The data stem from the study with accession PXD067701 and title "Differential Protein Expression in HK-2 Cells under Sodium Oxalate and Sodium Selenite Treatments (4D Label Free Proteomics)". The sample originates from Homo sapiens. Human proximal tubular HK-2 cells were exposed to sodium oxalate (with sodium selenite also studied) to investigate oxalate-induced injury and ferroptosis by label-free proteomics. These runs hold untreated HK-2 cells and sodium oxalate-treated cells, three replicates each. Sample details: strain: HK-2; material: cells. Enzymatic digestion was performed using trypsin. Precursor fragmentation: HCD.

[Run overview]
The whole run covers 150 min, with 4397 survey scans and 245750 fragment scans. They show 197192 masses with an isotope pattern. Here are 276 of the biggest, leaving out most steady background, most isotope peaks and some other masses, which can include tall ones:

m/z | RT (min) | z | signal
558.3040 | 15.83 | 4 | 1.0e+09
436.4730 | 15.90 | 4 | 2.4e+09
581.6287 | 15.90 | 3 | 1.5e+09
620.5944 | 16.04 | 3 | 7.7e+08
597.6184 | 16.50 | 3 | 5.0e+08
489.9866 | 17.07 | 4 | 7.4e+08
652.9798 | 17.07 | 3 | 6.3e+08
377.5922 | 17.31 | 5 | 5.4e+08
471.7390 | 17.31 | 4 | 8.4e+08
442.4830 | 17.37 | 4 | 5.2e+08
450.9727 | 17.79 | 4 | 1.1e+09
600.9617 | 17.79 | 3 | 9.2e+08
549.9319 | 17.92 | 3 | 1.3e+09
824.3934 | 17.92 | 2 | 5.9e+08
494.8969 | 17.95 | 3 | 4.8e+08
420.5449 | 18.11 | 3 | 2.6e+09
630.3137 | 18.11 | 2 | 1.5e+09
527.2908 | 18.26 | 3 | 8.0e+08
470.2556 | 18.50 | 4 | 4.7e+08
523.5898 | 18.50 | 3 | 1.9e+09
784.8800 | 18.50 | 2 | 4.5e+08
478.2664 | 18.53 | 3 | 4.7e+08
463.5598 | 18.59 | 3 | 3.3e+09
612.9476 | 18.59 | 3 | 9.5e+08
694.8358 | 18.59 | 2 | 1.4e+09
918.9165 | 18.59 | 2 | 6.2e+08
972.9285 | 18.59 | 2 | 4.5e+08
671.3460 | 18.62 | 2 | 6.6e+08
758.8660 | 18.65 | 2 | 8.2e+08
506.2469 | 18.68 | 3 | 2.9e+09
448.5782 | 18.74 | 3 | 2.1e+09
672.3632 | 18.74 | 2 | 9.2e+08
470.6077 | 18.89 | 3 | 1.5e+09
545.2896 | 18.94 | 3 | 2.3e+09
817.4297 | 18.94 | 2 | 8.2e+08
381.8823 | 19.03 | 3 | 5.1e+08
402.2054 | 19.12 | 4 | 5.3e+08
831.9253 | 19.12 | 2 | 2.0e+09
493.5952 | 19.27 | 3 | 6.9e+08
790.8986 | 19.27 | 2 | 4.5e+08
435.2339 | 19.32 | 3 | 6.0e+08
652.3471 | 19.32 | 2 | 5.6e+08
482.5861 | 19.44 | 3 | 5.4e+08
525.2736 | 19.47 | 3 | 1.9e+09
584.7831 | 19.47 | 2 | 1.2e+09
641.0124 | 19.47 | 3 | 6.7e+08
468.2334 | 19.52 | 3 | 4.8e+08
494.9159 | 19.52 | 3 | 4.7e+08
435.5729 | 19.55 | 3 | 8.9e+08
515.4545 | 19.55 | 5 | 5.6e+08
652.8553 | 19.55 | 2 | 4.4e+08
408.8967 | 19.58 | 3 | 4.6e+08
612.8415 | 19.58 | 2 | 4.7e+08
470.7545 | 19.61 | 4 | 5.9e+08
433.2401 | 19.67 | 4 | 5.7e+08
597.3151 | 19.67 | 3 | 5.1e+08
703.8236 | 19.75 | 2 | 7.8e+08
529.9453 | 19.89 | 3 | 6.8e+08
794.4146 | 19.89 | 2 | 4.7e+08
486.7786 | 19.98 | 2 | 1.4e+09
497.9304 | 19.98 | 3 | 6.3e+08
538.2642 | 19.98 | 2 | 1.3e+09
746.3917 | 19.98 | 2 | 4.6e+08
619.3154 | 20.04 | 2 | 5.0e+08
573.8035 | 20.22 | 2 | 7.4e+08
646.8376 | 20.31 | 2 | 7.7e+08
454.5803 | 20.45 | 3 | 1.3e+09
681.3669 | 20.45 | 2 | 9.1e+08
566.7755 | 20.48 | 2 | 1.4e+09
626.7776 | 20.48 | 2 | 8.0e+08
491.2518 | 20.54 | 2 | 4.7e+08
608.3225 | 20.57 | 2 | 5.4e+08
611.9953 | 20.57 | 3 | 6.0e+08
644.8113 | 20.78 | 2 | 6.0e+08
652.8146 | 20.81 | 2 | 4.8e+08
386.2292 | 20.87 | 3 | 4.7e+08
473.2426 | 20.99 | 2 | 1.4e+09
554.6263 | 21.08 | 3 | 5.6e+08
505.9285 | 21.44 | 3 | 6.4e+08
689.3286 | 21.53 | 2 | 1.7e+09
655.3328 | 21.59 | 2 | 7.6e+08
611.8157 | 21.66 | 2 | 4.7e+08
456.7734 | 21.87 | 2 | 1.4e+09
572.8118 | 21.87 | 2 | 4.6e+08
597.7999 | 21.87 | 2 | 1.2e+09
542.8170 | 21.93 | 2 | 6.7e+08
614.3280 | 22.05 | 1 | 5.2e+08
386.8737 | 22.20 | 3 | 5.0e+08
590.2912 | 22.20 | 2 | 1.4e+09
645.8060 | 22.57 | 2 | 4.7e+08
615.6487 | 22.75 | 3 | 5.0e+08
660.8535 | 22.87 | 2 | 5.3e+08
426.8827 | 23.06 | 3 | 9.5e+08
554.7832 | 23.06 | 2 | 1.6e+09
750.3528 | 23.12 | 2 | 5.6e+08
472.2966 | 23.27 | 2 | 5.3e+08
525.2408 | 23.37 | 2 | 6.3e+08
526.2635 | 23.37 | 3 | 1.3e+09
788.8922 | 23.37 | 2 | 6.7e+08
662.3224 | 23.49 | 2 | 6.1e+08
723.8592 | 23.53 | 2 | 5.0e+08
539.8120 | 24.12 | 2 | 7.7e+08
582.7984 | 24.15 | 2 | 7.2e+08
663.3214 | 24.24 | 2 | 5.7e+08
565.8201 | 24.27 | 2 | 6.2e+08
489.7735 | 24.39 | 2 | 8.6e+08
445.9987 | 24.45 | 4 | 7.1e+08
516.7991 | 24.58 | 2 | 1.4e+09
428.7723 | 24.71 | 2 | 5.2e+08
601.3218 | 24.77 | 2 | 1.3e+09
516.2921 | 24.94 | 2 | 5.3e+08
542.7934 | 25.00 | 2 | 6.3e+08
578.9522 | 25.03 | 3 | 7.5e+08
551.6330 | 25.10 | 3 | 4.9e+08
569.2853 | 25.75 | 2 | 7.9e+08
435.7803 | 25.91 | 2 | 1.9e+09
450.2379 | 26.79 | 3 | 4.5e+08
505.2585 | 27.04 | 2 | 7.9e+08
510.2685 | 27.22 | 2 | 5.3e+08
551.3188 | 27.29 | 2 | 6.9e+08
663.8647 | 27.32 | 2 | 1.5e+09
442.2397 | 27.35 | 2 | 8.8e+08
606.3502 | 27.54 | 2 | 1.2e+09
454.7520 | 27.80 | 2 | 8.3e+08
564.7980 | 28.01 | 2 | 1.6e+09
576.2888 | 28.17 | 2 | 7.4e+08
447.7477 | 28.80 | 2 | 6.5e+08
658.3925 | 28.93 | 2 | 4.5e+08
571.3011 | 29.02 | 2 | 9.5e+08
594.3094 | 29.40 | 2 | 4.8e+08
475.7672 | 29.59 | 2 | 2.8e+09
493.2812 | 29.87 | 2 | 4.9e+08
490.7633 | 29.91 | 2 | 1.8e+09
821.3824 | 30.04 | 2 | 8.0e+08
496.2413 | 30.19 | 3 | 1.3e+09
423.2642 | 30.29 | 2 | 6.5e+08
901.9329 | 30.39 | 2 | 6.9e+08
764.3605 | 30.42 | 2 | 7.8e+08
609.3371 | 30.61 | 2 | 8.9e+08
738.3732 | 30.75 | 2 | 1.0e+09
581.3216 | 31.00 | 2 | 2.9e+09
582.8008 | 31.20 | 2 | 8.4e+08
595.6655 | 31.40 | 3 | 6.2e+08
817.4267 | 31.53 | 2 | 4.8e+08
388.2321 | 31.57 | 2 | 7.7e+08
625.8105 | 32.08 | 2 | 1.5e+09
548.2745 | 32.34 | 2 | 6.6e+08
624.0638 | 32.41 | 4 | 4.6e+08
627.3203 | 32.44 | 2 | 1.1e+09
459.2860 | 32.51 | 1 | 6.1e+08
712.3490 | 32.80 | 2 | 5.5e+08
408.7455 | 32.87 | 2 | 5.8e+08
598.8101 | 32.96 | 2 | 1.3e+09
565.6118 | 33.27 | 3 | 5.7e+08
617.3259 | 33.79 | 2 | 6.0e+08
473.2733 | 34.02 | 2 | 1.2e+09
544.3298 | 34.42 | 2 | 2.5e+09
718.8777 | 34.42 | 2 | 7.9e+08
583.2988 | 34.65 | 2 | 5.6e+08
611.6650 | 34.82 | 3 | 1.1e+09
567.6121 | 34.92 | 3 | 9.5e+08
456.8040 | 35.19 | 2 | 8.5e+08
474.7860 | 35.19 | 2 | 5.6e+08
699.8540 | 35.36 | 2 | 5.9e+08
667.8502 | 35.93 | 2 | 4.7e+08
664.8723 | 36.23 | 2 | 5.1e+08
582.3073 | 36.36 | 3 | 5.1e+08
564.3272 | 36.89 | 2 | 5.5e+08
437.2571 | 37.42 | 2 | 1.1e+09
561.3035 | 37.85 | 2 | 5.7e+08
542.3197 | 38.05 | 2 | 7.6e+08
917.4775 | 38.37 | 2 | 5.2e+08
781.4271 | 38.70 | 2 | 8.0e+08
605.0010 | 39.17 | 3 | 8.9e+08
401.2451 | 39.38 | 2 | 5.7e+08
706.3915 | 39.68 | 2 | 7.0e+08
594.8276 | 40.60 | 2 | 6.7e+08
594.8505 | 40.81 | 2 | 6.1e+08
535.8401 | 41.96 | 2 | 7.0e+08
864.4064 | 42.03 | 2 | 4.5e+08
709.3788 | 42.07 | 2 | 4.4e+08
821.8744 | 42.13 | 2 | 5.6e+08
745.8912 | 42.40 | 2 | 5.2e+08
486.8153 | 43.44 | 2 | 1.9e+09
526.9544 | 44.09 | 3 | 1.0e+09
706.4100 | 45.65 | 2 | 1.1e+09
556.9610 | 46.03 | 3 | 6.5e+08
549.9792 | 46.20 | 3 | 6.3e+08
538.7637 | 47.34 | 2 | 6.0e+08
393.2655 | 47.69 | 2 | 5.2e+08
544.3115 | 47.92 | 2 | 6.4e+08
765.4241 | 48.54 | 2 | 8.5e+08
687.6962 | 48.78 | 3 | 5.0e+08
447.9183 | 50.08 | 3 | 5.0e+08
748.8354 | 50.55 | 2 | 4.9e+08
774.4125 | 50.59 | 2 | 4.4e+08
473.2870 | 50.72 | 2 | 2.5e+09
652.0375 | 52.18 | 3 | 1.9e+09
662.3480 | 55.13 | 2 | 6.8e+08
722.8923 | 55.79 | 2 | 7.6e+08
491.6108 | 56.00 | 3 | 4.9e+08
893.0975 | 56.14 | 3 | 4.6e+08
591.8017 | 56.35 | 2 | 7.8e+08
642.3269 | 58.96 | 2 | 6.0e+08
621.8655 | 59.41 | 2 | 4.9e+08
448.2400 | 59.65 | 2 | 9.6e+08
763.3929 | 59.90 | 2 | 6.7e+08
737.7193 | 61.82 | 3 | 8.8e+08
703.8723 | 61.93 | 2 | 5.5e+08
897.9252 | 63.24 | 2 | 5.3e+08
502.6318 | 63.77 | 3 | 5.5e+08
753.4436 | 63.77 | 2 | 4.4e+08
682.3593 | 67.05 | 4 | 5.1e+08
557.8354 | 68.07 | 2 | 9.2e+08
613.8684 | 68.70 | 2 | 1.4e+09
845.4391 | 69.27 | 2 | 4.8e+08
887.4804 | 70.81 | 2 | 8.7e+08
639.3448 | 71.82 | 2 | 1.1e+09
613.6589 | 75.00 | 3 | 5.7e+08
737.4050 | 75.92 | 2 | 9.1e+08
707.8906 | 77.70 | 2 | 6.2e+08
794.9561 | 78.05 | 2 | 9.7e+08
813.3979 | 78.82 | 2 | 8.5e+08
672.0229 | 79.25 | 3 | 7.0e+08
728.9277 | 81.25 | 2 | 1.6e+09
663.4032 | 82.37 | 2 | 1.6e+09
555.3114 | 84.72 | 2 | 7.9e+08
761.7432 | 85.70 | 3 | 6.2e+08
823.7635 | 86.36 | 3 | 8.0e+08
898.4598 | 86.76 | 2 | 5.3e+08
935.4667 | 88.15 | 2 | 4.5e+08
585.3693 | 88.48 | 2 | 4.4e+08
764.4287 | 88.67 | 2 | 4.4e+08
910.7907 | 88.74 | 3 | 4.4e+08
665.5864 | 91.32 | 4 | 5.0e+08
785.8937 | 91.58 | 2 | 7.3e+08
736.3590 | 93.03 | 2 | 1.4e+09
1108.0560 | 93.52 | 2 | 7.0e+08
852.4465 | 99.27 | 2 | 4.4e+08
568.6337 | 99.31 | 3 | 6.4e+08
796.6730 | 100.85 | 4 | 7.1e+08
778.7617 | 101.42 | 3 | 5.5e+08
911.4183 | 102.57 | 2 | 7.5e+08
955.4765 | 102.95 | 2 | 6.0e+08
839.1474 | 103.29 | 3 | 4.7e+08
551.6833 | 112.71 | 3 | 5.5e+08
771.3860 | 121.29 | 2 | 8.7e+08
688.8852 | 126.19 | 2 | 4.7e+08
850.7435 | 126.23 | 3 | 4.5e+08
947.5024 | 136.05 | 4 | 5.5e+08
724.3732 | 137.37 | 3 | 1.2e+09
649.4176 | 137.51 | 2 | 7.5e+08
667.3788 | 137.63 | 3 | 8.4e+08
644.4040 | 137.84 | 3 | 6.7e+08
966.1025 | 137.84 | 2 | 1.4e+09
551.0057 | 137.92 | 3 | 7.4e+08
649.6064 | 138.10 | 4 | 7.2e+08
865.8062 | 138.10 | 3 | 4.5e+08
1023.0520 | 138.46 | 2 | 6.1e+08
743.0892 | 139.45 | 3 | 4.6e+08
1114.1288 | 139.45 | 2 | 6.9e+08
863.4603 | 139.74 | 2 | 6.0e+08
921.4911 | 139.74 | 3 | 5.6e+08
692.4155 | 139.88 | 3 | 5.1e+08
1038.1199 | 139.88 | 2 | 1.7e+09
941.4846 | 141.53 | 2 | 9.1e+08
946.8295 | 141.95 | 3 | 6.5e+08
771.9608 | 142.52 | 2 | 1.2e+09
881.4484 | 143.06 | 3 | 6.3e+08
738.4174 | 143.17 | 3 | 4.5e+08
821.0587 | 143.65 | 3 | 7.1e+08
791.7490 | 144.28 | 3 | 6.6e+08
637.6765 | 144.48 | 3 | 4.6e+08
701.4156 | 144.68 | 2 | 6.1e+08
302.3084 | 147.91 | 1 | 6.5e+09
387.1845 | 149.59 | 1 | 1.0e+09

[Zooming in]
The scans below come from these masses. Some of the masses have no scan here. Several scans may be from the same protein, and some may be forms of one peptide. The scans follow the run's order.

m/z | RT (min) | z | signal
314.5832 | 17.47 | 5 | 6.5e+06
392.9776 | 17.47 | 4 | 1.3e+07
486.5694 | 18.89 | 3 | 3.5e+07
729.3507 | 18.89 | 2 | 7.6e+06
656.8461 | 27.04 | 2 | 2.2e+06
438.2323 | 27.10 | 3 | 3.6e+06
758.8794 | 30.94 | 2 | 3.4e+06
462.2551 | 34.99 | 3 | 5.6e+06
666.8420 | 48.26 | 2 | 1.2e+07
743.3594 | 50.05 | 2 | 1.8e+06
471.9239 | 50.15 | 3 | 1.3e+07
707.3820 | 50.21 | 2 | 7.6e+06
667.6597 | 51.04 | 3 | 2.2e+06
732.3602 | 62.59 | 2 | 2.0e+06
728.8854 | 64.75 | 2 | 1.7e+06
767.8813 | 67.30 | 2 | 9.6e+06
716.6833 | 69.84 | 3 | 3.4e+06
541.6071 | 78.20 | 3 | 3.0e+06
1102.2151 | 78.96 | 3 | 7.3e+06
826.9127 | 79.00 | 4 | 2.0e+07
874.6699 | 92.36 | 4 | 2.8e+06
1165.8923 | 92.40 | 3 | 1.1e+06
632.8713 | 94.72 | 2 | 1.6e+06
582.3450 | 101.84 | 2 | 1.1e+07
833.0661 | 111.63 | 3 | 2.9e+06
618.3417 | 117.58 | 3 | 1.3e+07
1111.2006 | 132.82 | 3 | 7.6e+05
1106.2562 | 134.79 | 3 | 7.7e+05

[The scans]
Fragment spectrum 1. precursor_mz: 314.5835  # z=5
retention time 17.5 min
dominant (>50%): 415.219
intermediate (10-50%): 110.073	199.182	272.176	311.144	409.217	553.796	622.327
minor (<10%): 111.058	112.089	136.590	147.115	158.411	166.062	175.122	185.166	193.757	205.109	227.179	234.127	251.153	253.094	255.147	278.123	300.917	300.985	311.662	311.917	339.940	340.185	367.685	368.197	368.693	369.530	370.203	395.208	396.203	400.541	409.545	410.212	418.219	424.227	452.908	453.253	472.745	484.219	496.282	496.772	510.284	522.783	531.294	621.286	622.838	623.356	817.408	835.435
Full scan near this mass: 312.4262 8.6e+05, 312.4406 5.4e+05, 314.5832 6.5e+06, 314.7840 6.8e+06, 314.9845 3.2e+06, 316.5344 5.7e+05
Ion assignments: y1 +R (175.12), y2 +P (272.18), y2^2 (136.59), y4 +TH (510.28), y5 +I (623.36), y7 +PD (835.44), y7^2 (418.22), y8^2 +R (496.28), y9^2 +D (553.80), y9^3 (369.53), y10^2 +H (622.33), y10^3 (415.22), y11^3 +I (452.91), y2-NH3 (255.15), y7-H2O^2 (409.22), a2 (185.17), int II-CO (199.18), int II (227.18), int IH (251.15), int HD (253.09), int DRPD (484.22), imm. H (110.07), imm. R-NH3 (112.09)
Plausible peptides:
1. VIIHDRPDITHPR (prob. 0.99)
Source protein: SAFB-like transcription modulator (SLTM, Q9NWH9)

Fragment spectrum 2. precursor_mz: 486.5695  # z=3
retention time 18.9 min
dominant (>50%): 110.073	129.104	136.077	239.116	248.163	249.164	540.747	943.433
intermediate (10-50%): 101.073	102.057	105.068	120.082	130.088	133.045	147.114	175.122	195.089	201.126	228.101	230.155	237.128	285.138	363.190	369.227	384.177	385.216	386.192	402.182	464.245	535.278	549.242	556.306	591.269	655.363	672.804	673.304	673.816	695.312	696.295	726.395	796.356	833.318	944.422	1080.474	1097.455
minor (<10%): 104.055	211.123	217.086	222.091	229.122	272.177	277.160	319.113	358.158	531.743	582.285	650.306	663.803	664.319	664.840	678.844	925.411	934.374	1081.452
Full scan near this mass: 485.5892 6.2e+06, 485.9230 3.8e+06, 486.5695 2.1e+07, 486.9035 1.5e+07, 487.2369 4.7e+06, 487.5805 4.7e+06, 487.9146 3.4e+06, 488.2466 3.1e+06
Ion assignments: y1 +K (147.11), y2 +T (248.16), y3 +D (363.19), y4 +T (464.25), y5 +A (535.28), y6 +C[+57.0215] (695.31), y7 +T (796.36), y8 +F (943.43), y9 +H (1080.47), y9^2 (540.75), y10^2 +T (591.27), y11^2 +Y (672.80), b2 +IY (277.16), y1-H2O (129.10), y1-NH3 (130.09), y2-H2O (230.16), y8-H2O (925.41), y9-H2O^2 (531.74), y11-H2O^2 (663.80), a2 (249.16), int TH-CO (211.12), int TD (217.09), int TH (239.12), int HF (285.14), int YTH (402.18), imm. H (110.07), imm. F (120.08), imm. C(cam) (133.05), imm. Y (136.08), y11^2 isotope (673.30)
Plausible peptides:
1. IYTHFTC[+57.0215]ATDTK (prob. 0.99)
Source protein: Guanine nucleotide-binding protein G(i) subunit alpha-2 (GNAI2, P04899) (or a close relative)

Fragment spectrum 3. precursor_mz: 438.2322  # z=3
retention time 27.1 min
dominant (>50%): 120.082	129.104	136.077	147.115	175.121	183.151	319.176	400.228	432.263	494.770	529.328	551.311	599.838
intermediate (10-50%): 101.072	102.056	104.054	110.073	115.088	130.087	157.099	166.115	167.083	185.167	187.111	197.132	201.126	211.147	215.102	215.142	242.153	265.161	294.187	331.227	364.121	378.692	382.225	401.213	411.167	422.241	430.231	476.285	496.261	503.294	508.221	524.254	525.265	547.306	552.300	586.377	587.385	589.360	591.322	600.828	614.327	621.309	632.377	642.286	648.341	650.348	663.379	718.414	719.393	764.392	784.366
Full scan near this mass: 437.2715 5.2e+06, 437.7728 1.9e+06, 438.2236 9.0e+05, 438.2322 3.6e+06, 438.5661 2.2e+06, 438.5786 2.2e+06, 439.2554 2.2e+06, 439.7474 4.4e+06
Ion assignments: y1 +R (175.12), y3 +GS (319.18), y4 +L (432.26), y5^2 +P (265.16), b4 (411.17), b5 +L (524.25), b6 +P (621.31), b7 +Y (784.37), a5 (496.26), imm. E (102.06), imm. H (110.07), imm. Y (136.08)
Plausible peptides:
1. GSEHLPYPLGSR (prob. 0.99)
Source protein: Plexin-B2 (PLXNB2, O15031)

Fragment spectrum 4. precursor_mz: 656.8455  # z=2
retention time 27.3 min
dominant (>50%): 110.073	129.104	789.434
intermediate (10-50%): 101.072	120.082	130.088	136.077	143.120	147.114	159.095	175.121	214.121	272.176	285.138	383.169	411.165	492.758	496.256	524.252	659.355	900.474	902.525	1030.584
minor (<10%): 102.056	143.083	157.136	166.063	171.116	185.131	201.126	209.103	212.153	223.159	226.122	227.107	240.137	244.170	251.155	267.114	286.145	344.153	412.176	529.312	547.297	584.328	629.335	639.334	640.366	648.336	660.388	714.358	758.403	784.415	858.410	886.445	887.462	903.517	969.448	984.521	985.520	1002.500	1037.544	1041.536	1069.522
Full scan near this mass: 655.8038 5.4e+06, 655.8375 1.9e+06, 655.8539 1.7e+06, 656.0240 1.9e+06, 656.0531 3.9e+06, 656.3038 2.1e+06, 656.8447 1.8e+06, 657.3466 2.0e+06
The same neutral mass as scan 3, in a different charge state and at about the same time. Shared peaks include that scan's b4, b5 and y1.
Ion assignments: y1 +R (175.12), y5 (529.31), y7 +PY (789.43), y8 +L (902.53), b4 (411.17), b5 +L (524.25), a4 (383.17), a5 (496.26), precursor-NH3^2 (648.34), imm. E (102.06), imm. H (110.07), imm. Y (136.08)
Plausible peptides:
1. GSEHLPYPLGSR (prob. 0.65)
2. something unlisted (prob. 0.35)
Source protein: Plexin-B2 (PLXNB2, O15031), if the peptide is right

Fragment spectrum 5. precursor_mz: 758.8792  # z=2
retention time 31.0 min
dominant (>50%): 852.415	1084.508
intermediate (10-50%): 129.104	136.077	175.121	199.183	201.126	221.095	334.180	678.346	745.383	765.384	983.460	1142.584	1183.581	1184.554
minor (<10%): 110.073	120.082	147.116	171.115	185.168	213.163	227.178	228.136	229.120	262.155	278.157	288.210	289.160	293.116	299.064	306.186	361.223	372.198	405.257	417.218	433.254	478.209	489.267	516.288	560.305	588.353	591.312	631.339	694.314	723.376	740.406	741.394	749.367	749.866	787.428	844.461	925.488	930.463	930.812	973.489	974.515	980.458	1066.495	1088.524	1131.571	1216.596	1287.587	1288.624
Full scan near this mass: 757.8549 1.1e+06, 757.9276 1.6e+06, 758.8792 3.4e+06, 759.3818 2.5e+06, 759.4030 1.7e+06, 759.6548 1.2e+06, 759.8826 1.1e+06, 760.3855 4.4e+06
Ion assignments: y1 +R (175.12), y2 +S (262.16), y3 +V (361.22), y5 +TE (591.31), y6 +S (678.35), y7 +S (765.38), y8 +S (852.42), y9 +M (983.46), y10 +T (1084.51), y11 +V (1183.58), b2 +YG (221.10), b3 +I (334.18), b4 +V (433.25), y10-H2O (1066.50), b5-H2O (516.29), a3 (306.19), a4 (405.26), precursor-H2O^2 (749.87), int GI (171.12), int IV-CO (185.17), int VT (201.13), int IV (213.16), int EV (229.12), imm. Y (136.08)
Plausible peptides:
1. YGIVTMSSSTEVSR (prob. 0.99)
Source protein: SAFB-like transcription modulator (SLTM, Q9NWH9)

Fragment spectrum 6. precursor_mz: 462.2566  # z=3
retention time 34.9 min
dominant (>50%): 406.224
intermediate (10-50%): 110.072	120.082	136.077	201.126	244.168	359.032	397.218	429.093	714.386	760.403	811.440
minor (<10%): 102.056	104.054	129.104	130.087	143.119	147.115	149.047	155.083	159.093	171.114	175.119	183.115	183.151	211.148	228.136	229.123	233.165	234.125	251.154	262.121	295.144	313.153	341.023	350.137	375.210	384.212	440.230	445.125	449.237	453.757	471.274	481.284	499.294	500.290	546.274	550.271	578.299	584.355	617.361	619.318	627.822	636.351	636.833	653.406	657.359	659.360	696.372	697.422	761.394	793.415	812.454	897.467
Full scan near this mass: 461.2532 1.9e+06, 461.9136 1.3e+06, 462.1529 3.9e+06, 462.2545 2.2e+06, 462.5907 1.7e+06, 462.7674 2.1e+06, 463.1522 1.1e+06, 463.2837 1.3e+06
Ion assignments: y1 +R (175.12), y4 +ENQ (546.27), y5 +L (659.36), y6 +T (760.40), y7 +H (897.47), y7^2 (449.24), b2 +IN (228.14), b3 +F (375.21), y7-H2O^2 (440.23), y10-NH3^2 (627.82), b4-NH3 (471.27), imm. E (102.06), imm. H (110.07), imm. F (120.08)
Plausible peptides:
1. INFIHTLENQR (prob. 0.85)
2. something unlisted (prob. 0.15)
Source protein: Plexin-B2 (PLXNB2, O15031)

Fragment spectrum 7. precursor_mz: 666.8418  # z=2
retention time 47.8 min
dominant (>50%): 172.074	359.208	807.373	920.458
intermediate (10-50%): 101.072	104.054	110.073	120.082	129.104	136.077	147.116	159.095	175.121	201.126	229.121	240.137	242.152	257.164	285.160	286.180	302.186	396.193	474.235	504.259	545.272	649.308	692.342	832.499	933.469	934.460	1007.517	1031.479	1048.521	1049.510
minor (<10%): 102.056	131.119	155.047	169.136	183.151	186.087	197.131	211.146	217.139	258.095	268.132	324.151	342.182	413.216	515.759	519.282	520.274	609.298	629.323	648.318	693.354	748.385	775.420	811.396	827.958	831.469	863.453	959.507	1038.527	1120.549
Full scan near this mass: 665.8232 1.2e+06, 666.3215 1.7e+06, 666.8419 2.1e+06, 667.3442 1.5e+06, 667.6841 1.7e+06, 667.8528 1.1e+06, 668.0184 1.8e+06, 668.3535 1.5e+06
Ion assignments: y1 +R (175.12), y3 +PS (359.21), y4 +D (474.24), y5 +A (545.27), y6 +F (692.34), y7 +D (807.37), y8 +I (920.46), y9 +Q (1048.52), b2 +GN (172.07), b3 +L (285.16), b4 +Q (413.22), y3-NH3 (342.18), y9-NH3 (1031.48), y9-H2O^2 (515.76), y11-H2O^2 (629.32), b2-NH3 (155.05), b3-NH3 (268.13), b4-NH3 (396.19), a3 (257.16), int ID-CO (201.13), int ID (229.12), int LQ (242.15), imm. Q (101.07), imm. F (120.08)
Plausible peptides:
1. GNLQIDFADPSR (prob. 0.99)
Source protein: Guanine nucleotide-binding protein G(i) subunit alpha-2 (GNAI2, P04899)

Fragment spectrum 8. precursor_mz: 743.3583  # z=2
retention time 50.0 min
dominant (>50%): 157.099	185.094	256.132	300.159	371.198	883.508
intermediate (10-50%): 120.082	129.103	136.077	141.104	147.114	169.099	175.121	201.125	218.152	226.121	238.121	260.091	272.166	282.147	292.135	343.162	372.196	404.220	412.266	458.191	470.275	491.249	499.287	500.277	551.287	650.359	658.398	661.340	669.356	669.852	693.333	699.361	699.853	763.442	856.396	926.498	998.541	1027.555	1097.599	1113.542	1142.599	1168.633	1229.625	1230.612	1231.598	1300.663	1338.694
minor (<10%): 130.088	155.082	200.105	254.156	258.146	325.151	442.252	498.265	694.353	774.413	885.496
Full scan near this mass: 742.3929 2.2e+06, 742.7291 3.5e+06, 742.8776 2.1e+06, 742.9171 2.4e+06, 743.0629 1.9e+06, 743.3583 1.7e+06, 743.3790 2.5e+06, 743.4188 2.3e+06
Ion assignments: y1 +K (147.11), y4 +TQD (491.25), y6 +AM (693.33), y7 +Y (856.40), y10 +GSL (1113.54), b3 +SGD (260.09), y1-H2O (129.10), y1-NH3 (130.09), y3-H2O (372.20), imm. Y (136.08)
Plausible peptides:
1. SGDLGSLYAMTQDK (prob. 0.90)
Source protein: Plexin-B2 (PLXNB2, O15031)

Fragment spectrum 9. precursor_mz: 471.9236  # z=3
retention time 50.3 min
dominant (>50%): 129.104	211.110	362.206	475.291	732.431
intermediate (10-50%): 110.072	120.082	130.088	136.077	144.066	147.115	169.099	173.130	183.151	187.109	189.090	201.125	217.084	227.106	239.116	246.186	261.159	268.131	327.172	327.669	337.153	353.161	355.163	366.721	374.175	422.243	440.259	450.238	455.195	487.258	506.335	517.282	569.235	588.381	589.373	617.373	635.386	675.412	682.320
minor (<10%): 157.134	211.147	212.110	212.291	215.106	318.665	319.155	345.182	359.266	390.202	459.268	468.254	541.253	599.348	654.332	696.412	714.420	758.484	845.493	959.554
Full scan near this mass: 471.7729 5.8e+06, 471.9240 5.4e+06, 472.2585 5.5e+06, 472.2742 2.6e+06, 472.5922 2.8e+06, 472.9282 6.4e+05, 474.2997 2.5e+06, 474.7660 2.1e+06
Ion assignments: y1 +K (147.12), y2 +V (246.19), y3 +I (359.27), y4 +F (506.34), y5 +E (635.39), y6 +P (732.43), y6^2 (366.72), y8 +NL (959.55), y10^2 +TH (599.35), b2 +DT (217.08), b4 +TH (455.20), b5 +N (569.24), b6 +L (682.32), y1-H2O (129.10), y1-NH3 (130.09), y5-H2O (617.37), y6-H2O (714.42), a2 (189.09), int THN (353.16), int PEF (374.18), int EFI (390.20), int LPEF (487.26), imm. H (110.07), imm. F (120.08)
Plausible peptides:
1. DTTHNLPEFIVK (prob. 0.99)
Source protein: Plexin-B2 (PLXNB2, O15031)

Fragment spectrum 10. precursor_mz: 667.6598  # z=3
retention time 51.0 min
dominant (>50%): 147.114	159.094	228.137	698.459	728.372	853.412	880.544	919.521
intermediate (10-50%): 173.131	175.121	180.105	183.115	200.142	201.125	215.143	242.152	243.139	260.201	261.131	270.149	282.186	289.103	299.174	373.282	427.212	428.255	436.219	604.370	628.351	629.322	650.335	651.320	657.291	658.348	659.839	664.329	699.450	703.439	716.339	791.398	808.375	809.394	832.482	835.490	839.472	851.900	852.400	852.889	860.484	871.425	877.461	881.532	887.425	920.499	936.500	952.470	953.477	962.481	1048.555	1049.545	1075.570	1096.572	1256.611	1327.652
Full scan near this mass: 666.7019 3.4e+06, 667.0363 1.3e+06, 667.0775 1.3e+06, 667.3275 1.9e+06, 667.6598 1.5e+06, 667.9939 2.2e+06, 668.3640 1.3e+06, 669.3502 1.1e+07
Ion assignments: y1 +K (147.11), y2 +L (260.20), y3 +L (373.28), y6 +PLD (698.46), y7 +H (835.49), y9 +C[+57.0215]T (1096.57), y10 +C[+57.0215] (1256.61), y11 +A (1327.65), y11^2 (664.33), y13^2 +GA (728.37), y14^2 +C[+57.0215] (808.38), y15^2 +S (851.90), y16^2 +A (887.43), b3 +GGL (228.14), b4 +A (299.17), y8-NH3 (919.52), a3 (200.14), int GLA (242.15), y15^2 isotope (852.40)
Plausible peptides:
1. GGLASC[+57.0215]GAAC[+57.0215]C[+57.0215]THPLDLLK (prob. 0.99)
Source protein: Mitochondrial dicarboxylate carrier (SLC25A10, Q9UBX3)

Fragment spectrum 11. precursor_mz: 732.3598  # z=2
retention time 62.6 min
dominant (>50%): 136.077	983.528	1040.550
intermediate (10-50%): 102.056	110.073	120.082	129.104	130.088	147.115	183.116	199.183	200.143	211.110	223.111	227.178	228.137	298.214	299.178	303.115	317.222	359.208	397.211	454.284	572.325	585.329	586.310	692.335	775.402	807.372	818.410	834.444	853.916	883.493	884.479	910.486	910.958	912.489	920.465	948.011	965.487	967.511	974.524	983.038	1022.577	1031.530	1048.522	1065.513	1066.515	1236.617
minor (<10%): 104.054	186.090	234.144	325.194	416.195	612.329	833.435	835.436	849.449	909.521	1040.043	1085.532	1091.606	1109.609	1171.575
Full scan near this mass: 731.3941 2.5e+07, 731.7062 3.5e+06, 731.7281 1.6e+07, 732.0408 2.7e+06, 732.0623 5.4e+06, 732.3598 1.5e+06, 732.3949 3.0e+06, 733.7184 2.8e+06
Against scan 7, this peptide measures about 131.04 Da heavier. Recurring here: scan 7's y3, y6, y7, y8 and y9. Moved by the same mass: scan 7's b2 to 303.12 (b3 here), b3 to 416.20 (b4 here).
Ion assignments: y3 +PSR (359.21), y6 +FAD (692.34), y7 +D (807.37), y8 +I (920.47), y9 +Q (1048.52), b3 +MGN (303.12), b4 +L (416.20), imm. M (104.05), imm. F (120.08)
Plausible peptides:
1. MGNLQIDFADPSR (prob. 0.99)
Source protein: Guanine nucleotide-binding protein G(i) subunit alpha-2 (GNAI2, P04899)

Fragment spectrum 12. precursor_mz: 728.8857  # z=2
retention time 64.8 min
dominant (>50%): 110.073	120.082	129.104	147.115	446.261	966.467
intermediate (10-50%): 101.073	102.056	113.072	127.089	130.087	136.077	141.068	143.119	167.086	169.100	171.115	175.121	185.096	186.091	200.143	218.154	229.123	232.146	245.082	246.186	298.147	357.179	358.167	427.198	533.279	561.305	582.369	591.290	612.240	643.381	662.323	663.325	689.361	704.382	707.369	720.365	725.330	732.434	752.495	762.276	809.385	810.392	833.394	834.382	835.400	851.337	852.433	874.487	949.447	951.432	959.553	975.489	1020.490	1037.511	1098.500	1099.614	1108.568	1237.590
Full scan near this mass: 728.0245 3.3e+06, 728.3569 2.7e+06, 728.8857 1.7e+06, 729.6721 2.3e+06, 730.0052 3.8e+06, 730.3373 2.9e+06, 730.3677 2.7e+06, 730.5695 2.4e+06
Ion assignments: no ion series assigned
Plausible peptides: none found

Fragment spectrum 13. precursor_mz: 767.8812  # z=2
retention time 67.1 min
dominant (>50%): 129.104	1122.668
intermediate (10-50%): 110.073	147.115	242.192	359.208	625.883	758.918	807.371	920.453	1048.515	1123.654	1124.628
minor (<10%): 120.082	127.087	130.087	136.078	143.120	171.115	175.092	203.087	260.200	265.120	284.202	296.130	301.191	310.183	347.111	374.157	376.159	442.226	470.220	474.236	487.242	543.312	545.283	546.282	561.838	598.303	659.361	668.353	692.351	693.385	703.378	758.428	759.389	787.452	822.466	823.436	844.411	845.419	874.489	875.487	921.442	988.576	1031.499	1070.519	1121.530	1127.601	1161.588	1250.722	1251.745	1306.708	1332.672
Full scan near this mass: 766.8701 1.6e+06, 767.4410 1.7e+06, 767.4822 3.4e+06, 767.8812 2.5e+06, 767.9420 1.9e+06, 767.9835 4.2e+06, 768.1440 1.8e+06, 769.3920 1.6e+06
Relative to scan 11, the neutral mass is about 71.04 Da heavier. Recurring here: scan 11's y3, y6, y7, y8 and y9. Moved by the same mass: that scan's b3 to 374.16 (b4 here), b4 to 487.24 (b5 here).
Ion assignments: y3 +PSR (359.21), y4 +D (474.24), y6 +FA (692.35), y7 +D (807.37), y8 +I (920.45), y9 +Q (1048.52), y10 +L (1161.59), y12 +GN (1332.67), b2 +AM (203.09), b4 +GN (374.16), b5 +L (487.24), y9-NH3 (1031.50), a2 (175.09), imm. F (120.08)
Plausible peptides:
1. AMGNLQIDFADPSR (prob. 0.99)
Source protein: Guanine nucleotide-binding protein G(i) subunit alpha-2 (GNAI2, P04899)

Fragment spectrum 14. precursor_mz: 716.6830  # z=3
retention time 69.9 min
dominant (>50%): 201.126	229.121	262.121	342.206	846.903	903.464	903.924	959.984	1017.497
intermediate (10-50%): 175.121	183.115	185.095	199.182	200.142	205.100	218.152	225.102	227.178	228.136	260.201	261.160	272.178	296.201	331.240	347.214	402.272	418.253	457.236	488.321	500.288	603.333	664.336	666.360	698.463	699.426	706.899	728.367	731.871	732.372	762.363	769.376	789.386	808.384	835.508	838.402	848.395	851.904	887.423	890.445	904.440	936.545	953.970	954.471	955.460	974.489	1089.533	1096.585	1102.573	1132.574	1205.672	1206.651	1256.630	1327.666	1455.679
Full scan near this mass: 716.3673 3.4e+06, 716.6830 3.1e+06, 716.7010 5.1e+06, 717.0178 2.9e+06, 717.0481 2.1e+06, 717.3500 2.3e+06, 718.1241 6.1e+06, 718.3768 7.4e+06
Relative to scan 10, the neutral mass is about 147.07 Da heavier. Shared peaks include that scan's y9, y10, y11, y11^2, y13^2, y14^2, y15^2 and y16^2.
Ion assignments: y2 +LK (260.20), y4 +DL (488.32), y6 +PL (698.46), y7 +H (835.51), y7^2 (418.25), y8 +T (936.55), y9 +C[+57.0215] (1096.59), y10 +C[+57.0215] (1256.63), y11 +A (1327.67), y11^2 (664.34), y13^2 +GA (728.37), y14^2 +C[+57.0215] (808.38), y15^2 +S (851.90), y16^2 +A (887.42), b2 +FG (205.10), b3 +G (262.12)
Plausible peptides:
1. FGGLASC[+57.0215]GAAC[+57.0215]C[+57.0215]THPLDLLK (prob. 0.99)
Source protein: Mitochondrial dicarboxylate carrier (SLC25A10, Q9UBX3)

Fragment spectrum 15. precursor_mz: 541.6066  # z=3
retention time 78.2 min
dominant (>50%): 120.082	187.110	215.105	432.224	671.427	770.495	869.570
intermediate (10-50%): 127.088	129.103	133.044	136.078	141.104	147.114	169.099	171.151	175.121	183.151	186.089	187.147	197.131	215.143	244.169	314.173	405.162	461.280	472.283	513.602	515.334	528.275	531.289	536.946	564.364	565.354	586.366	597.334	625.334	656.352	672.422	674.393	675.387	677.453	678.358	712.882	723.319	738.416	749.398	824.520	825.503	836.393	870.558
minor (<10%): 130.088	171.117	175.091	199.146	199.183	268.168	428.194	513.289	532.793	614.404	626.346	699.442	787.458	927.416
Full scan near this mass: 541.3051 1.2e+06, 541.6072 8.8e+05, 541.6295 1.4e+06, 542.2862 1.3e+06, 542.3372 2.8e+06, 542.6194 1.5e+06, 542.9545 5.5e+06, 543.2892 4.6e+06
Ion assignments: y1 +R (175.12), y4 +GAE (432.22), y5 +V (531.29), y6 +F (678.36), y7 +A (749.40), y5-H2O (513.29), b9-H2O (927.42), a2 (175.09), imm. F (120.08)
Plausible peptides:
1. AMTLQEAEAFVGAER (prob. 0.90)
Source protein: Plexin-B2 (PLXNB2, O15031)

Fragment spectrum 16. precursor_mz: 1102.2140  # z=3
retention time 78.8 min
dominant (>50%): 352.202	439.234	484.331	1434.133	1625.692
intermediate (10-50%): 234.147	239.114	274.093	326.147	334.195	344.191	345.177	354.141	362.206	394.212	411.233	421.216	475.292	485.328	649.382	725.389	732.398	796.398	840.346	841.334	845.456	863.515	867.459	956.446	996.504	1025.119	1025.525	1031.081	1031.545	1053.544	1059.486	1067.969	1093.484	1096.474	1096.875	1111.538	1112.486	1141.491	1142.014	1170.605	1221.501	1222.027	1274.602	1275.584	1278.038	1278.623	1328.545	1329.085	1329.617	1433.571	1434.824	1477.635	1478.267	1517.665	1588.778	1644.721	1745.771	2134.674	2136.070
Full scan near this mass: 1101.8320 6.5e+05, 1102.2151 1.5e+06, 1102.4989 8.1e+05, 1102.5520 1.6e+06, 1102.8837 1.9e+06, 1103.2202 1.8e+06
Ion assignments: y2 +SK (234.15), y3 +Q (362.21), y4 +I (475.29), y6 +SY (725.39), y8 +AA (867.46), y9 +E (996.50), y10 +D (1111.54), y11 +Y (1274.60), b3 +ITH (352.20), b4 +S (439.23), b8 (863.52), b10 +C[+57.0215]F (1170.61), y3-NH3 (345.18), y19-NH3^2 (1059.49), b3-H2O (334.20), int THS (326.15)
Plausible peptides:
1. ITHSPLTIC[+57.0215]FPEYTGANKYDEAASYIQSK (prob. 0.90)
Source protein: Guanine nucleotide-binding protein G(i) subunit alpha-2 (GNAI2, P04899)

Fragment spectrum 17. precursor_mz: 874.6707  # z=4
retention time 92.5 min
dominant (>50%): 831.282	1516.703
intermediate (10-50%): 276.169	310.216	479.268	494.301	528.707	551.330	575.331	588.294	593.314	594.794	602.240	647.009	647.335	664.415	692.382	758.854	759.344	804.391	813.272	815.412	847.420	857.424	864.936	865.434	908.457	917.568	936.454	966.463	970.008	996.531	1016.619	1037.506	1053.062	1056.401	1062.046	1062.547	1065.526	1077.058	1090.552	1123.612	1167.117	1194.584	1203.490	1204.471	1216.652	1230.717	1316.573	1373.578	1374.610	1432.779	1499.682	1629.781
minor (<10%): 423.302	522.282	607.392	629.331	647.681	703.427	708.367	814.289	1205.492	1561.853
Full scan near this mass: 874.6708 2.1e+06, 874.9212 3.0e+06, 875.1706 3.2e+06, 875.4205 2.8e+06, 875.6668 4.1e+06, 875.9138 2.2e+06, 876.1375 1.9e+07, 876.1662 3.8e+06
Ion assignments: y4 (479.27), y5 +N (593.31), y6 +V (692.38), y8 +TD (908.46), y9 +E (1037.51), y13 (1516.70), y13^2 (758.85), y14 +I (1629.78), y14^2 (815.41), y15^2 +V (864.94), y17^2 +PL (970.01), y17^3 (647.01), y19^2 +PS (1062.05), y19^3 (708.37), y20^2 +G (1090.55), b7 (831.28), b9 +PQ (1056.40), b9^2 (528.71), b10 +F (1203.49), b10^2 (602.24), b11 +L (1316.57), b12 +G (1373.58), y13-NH3 (1499.68), b7-H2O (813.27), int PLV (310.22), int PLVI (423.30), int PSPLV (494.30), int PSPLVI (607.39), y15^2 isotope (865.43), y19^2 isotope (1062.55)
Plausible peptides:
1. AHMEDSC[+57.0215]PQFLGPSPLVIPMNHETDVNFQGK (prob. 0.90)
Source protein: Plexin-B2 (PLXNB2, O15031)

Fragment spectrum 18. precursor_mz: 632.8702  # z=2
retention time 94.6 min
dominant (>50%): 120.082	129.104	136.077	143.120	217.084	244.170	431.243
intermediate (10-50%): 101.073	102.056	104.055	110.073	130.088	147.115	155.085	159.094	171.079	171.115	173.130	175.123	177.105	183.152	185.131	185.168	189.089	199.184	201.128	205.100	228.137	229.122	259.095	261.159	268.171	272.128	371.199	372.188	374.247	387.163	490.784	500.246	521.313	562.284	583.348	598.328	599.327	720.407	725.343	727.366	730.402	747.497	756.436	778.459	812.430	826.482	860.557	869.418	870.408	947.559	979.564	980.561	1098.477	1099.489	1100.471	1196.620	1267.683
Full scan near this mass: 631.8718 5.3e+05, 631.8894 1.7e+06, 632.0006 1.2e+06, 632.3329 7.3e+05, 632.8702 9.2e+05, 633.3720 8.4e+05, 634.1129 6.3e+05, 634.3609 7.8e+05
Ion assignments: y1 +K (147.12), y2 +N (261.16), y3 +L (374.25), y4 +F (521.31), y6 +IL (747.50), y7 +I (860.56), b2 +TD (217.08), y1-H2O (129.10), y1-NH3 (130.09), b4-H2O (387.16), b5-H2O (500.25), a2 (189.09), imm. F (120.08)
Plausible peptides:
1. TDTSIILFLNK (prob. 0.99)
Source protein: Guanine nucleotide-binding protein G(i) subunit alpha-2 (GNAI2, P04899) (or a close relative)

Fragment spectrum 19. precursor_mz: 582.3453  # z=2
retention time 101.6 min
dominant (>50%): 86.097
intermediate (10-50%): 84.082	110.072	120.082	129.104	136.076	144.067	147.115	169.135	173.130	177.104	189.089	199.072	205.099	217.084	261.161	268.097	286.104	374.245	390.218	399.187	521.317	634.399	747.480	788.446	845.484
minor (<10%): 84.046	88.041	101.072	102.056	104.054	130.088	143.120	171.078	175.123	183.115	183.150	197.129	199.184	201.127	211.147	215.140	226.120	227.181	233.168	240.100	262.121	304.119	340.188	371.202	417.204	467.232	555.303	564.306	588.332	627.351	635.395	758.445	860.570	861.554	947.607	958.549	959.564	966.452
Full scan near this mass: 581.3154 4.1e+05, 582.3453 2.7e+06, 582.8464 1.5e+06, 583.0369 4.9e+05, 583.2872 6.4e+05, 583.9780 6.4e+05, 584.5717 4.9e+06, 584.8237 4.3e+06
Relative to scan 18, the neutral mass is about 101.05 Da lighter. Recurring here: scan 18's y1, y2, y3, y4, y6 and y7.
Ion assignments: y1 +K (147.12), y2 +N (261.16), y3 +L (374.25), y4 +F (521.32), y5 +L (634.40), y6 +I (747.48), y7 +I (860.57), y8 +S (947.61), b2 +DT (217.08), b3 +S (304.12), b4 +I (417.20), y1-H2O (129.10), y1-NH3 (130.09), b2-H2O (199.07), b3-H2O (286.10), b4-H2O (399.19), a1 (88.04), a2 (189.09), int SI-CO (173.13), int SI-H2O (183.12), int II-CO (199.18), int SI (201.13), int II (227.18), imm. K-NH3 (84.08), imm. L/I (86.10), imm. F (120.08)
Plausible peptides:
1. DTSIILFLNK (prob. 0.99)
Source protein: Guanine nucleotide-binding protein G(i) subunit alpha-2 (GNAI2, P04899) (or a close relative)

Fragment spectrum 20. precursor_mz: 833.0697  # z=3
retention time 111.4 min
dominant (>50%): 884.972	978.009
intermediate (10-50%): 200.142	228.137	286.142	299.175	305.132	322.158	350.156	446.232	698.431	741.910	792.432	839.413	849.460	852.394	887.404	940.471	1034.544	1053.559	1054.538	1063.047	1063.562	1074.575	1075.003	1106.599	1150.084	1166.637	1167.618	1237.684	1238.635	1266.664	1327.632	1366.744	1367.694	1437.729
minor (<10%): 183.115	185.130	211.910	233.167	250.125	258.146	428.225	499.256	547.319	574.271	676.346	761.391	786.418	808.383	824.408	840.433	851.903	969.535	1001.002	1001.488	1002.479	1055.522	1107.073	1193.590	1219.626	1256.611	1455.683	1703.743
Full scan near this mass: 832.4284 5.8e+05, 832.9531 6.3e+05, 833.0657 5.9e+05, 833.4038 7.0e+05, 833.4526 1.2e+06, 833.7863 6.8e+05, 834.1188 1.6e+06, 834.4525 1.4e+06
Relative to scan 14, this peptide measures about 349.16 Da heavier. The peaks in common include scan 14's y10, y14^2, y15^2 and y16^2.
Ion assignments: y6 (698.43), y10 (1256.61), y11 +A (1327.63), y13 +GA (1455.68), y14^2 +C[+57.0215] (808.38), y15^2 +S (851.90), y16^2 +A (887.40), b2 +WY (350.16), a2 (322.16)
Plausible peptides:
1. WYFGGLASC[+57.0215]GAAC[+57.0215]C[+57.0215]THPLDLLK (prob. 0.90)
Source protein: Mitochondrial dicarboxylate carrier (SLC25A10, Q9UBX3)

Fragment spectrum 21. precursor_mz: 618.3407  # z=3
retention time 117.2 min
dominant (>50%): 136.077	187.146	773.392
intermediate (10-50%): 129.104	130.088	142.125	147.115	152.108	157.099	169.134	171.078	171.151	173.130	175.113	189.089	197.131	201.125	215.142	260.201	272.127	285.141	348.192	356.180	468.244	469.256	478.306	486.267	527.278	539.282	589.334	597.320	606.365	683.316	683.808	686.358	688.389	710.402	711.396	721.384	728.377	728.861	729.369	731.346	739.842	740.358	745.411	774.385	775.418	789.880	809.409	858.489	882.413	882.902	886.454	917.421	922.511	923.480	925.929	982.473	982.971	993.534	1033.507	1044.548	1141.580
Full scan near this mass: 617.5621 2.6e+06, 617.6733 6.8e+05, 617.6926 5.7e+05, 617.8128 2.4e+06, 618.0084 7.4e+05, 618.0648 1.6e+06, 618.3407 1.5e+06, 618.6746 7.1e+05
Ion assignments: y1 +K (147.12), y3 +NS (348.19), y6 +NLL (688.39), y7 +S (775.42), y8 +F (922.51), b5 (527.28), y1-H2O (129.10), y1-NH3 (130.09), a2 (171.15), imm. Y (136.08)
Plausible peptides:
1. VVEQALYQFSNLLNSK (prob. 0.60)
2. something unlisted (prob. 0.40)
Source protein: Plexin-B2 (PLXNB2, O15031), if the peptide is right

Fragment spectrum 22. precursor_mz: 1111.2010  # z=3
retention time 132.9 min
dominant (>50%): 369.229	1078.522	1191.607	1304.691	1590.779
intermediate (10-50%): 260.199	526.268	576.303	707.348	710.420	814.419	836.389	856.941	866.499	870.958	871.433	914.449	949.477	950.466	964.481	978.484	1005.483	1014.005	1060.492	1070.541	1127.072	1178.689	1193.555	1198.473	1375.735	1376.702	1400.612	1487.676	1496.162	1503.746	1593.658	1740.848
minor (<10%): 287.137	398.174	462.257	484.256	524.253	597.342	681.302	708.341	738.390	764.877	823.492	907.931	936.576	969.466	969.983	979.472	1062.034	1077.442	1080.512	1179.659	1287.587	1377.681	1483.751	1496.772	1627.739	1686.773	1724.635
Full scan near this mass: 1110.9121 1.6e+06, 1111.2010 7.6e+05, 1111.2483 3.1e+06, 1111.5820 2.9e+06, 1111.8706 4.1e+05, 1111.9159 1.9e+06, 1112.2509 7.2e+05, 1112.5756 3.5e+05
Ion assignments: y3 +PPR (369.23), y4 +D (484.26), y5 +L (597.34), y6 +L (710.42), y7 +L (823.49), y8 +L (936.58), y10 +NQ (1178.69), y17^2 (969.98), b6 (681.30), b14 (1593.66), b19^2 (1077.44), b21^2 +NQ (1198.47)
Plausible peptides:
1. C[+39.9949]TPPIEASQC[+57.0215]HEAEMTDNVNQLLLLDPPR (prob. 0.35)
2. something unlisted (prob. 0.65)
Source protein: Plexin-B2 (PLXNB2, O15031), if the peptide is right

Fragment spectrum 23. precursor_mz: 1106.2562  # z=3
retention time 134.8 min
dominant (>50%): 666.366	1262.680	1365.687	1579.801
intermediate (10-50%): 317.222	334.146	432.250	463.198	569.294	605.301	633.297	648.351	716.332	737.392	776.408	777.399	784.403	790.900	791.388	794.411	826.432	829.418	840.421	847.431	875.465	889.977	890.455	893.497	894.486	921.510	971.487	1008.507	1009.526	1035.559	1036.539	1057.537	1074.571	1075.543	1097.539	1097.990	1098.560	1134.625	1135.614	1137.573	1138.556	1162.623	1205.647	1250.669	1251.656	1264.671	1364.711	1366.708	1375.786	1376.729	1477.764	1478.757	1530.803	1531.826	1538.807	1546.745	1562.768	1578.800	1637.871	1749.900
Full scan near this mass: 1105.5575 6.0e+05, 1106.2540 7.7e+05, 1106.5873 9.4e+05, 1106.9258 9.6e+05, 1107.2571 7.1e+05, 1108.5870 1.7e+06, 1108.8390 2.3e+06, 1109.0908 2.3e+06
Ion assignments: y6 (737.39), y8 +AL (921.51), y9 +N (1035.56), y10 +V (1134.63), y11 +A (1205.65), y12 +G (1262.68), y13 +L (1375.79), y14 +Y (1538.81), y15 +V (1637.87), y21^2 (1098.56), b12 (1365.69), b15^2 +ASG (790.90), b16^2 +V (840.42), b18^2 +VY (971.49), y28-H2O^2 (1477.76), b5-H2O (569.29), b15-H2O (1562.77)
Plausible peptides:
1. SEKELNHLAVDEASGVVYLGAVNALYQLDAK (prob. 0.90)
Source protein: Plexin-B2 (PLXNB2, O15031)

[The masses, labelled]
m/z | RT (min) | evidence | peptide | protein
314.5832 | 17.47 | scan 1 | VIIHDRPDITHPR | SLTM
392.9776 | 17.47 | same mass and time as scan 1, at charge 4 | VIIHDRPDITHPR | SLTM
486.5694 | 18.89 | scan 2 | IYTHFTC[+57.0215]ATDTK | GNAI2 (or a close relative)
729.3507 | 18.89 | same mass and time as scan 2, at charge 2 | IYTHFTC[+57.0215]ATDTK | GNAI2 (or a close relative)
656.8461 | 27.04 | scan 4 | GSEHLPYPLGSR (uncertain) | PLXNB2, if the peptide is right
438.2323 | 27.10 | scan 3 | GSEHLPYPLGSR | PLXNB2
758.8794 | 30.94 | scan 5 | YGIVTMSSSTEVSR | SLTM
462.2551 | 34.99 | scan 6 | INFIHTLENQR | PLXNB2
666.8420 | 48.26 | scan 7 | GNLQIDFADPSR | GNAI2
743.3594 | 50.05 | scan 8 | SGDLGSLYAMTQDK | PLXNB2
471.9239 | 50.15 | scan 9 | DTTHNLPEFIVK | PLXNB2
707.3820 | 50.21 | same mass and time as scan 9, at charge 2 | DTTHNLPEFIVK | PLXNB2
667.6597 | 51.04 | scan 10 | GGLASC[+57.0215]GAAC[+57.0215]C[+57.0215]THPLDLLK | SLC25A10
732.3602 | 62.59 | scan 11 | MGNLQIDFADPSR | GNAI2
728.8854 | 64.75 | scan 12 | no label | -
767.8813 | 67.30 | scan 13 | AMGNLQIDFADPSR | GNAI2
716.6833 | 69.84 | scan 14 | FGGLASC[+57.0215]GAAC[+57.0215]C[+57.0215]THPLDLLK | SLC25A10
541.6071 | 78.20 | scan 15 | AMTLQEAEAFVGAER | PLXNB2
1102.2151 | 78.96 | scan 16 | ITHSPLTIC[+57.0215]FPEYTGANKYDEAASYIQSK | GNAI2
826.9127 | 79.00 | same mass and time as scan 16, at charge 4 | ITHSPLTIC[+57.0215]FPEYTGANKYDEAASYIQSK | GNAI2
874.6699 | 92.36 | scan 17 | AHMEDSC[+57.0215]PQFLGPSPLVIPMNHETDVNFQGK | PLXNB2
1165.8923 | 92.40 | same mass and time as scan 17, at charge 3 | AHMEDSC[+57.0215]PQFLGPSPLVIPMNHETDVNFQGK | PLXNB2
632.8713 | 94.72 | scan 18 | TDTSIILFLNK | GNAI2 (or a close relative)
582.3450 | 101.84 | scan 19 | DTSIILFLNK | GNAI2 (or a close relative)
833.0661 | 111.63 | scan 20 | WYFGGLASC[+57.0215]GAAC[+57.0215]C[+57.0215]THPLDLLK | SLC25A10
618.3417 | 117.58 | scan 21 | VVEQALYQFSNLLNSK (uncertain) | PLXNB2, if the peptide is right
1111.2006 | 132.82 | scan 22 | C[+39.9949]TPPIEASQC[+57.0215]HEAEMTDNVNQLLLLDPPR (only a guess) | PLXNB2, if the peptide is right
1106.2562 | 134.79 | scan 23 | SEKELNHLAVDEASGVVYLGAVNALYQLDAK | PLXNB2

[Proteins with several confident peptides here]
- Scans 1 and 5: 2 peptides of SAFB-like transcription modulator (SLTM, Q9NWH9). These scans cover residues 427-440 and 856-868 of its 1034 residues.
- Scans 2, 7, 11, 13, 16, 18 and 19: 7 peptides of Guanine nucleotide-binding protein G(i) subunit alpha-2 (GNAI2, P04899). These scans cover residues 87-100, 261-271, 279-307 and 320-331 of its 355 residues. 3 of the peptides could also come from a close relative.
- Scans 3, 6, 8, 9, 15, 17 and 23: 7 peptides of Plexin-B2 (PLXNB2, O15031). These scans cover residues 30-60, 365-376, 447-460, 660-690, 1122-1136, 1165-1176 and 1330-1340 of its 1838 residues. Scans 4, 21 and 22 may belong here too.
- Scans 10, 14 and 20: 3 peptides of Mitochondrial dicarboxylate carrier (SLC25A10, Q9UBX3). These scans cover residues 10-31 of its 287 residues.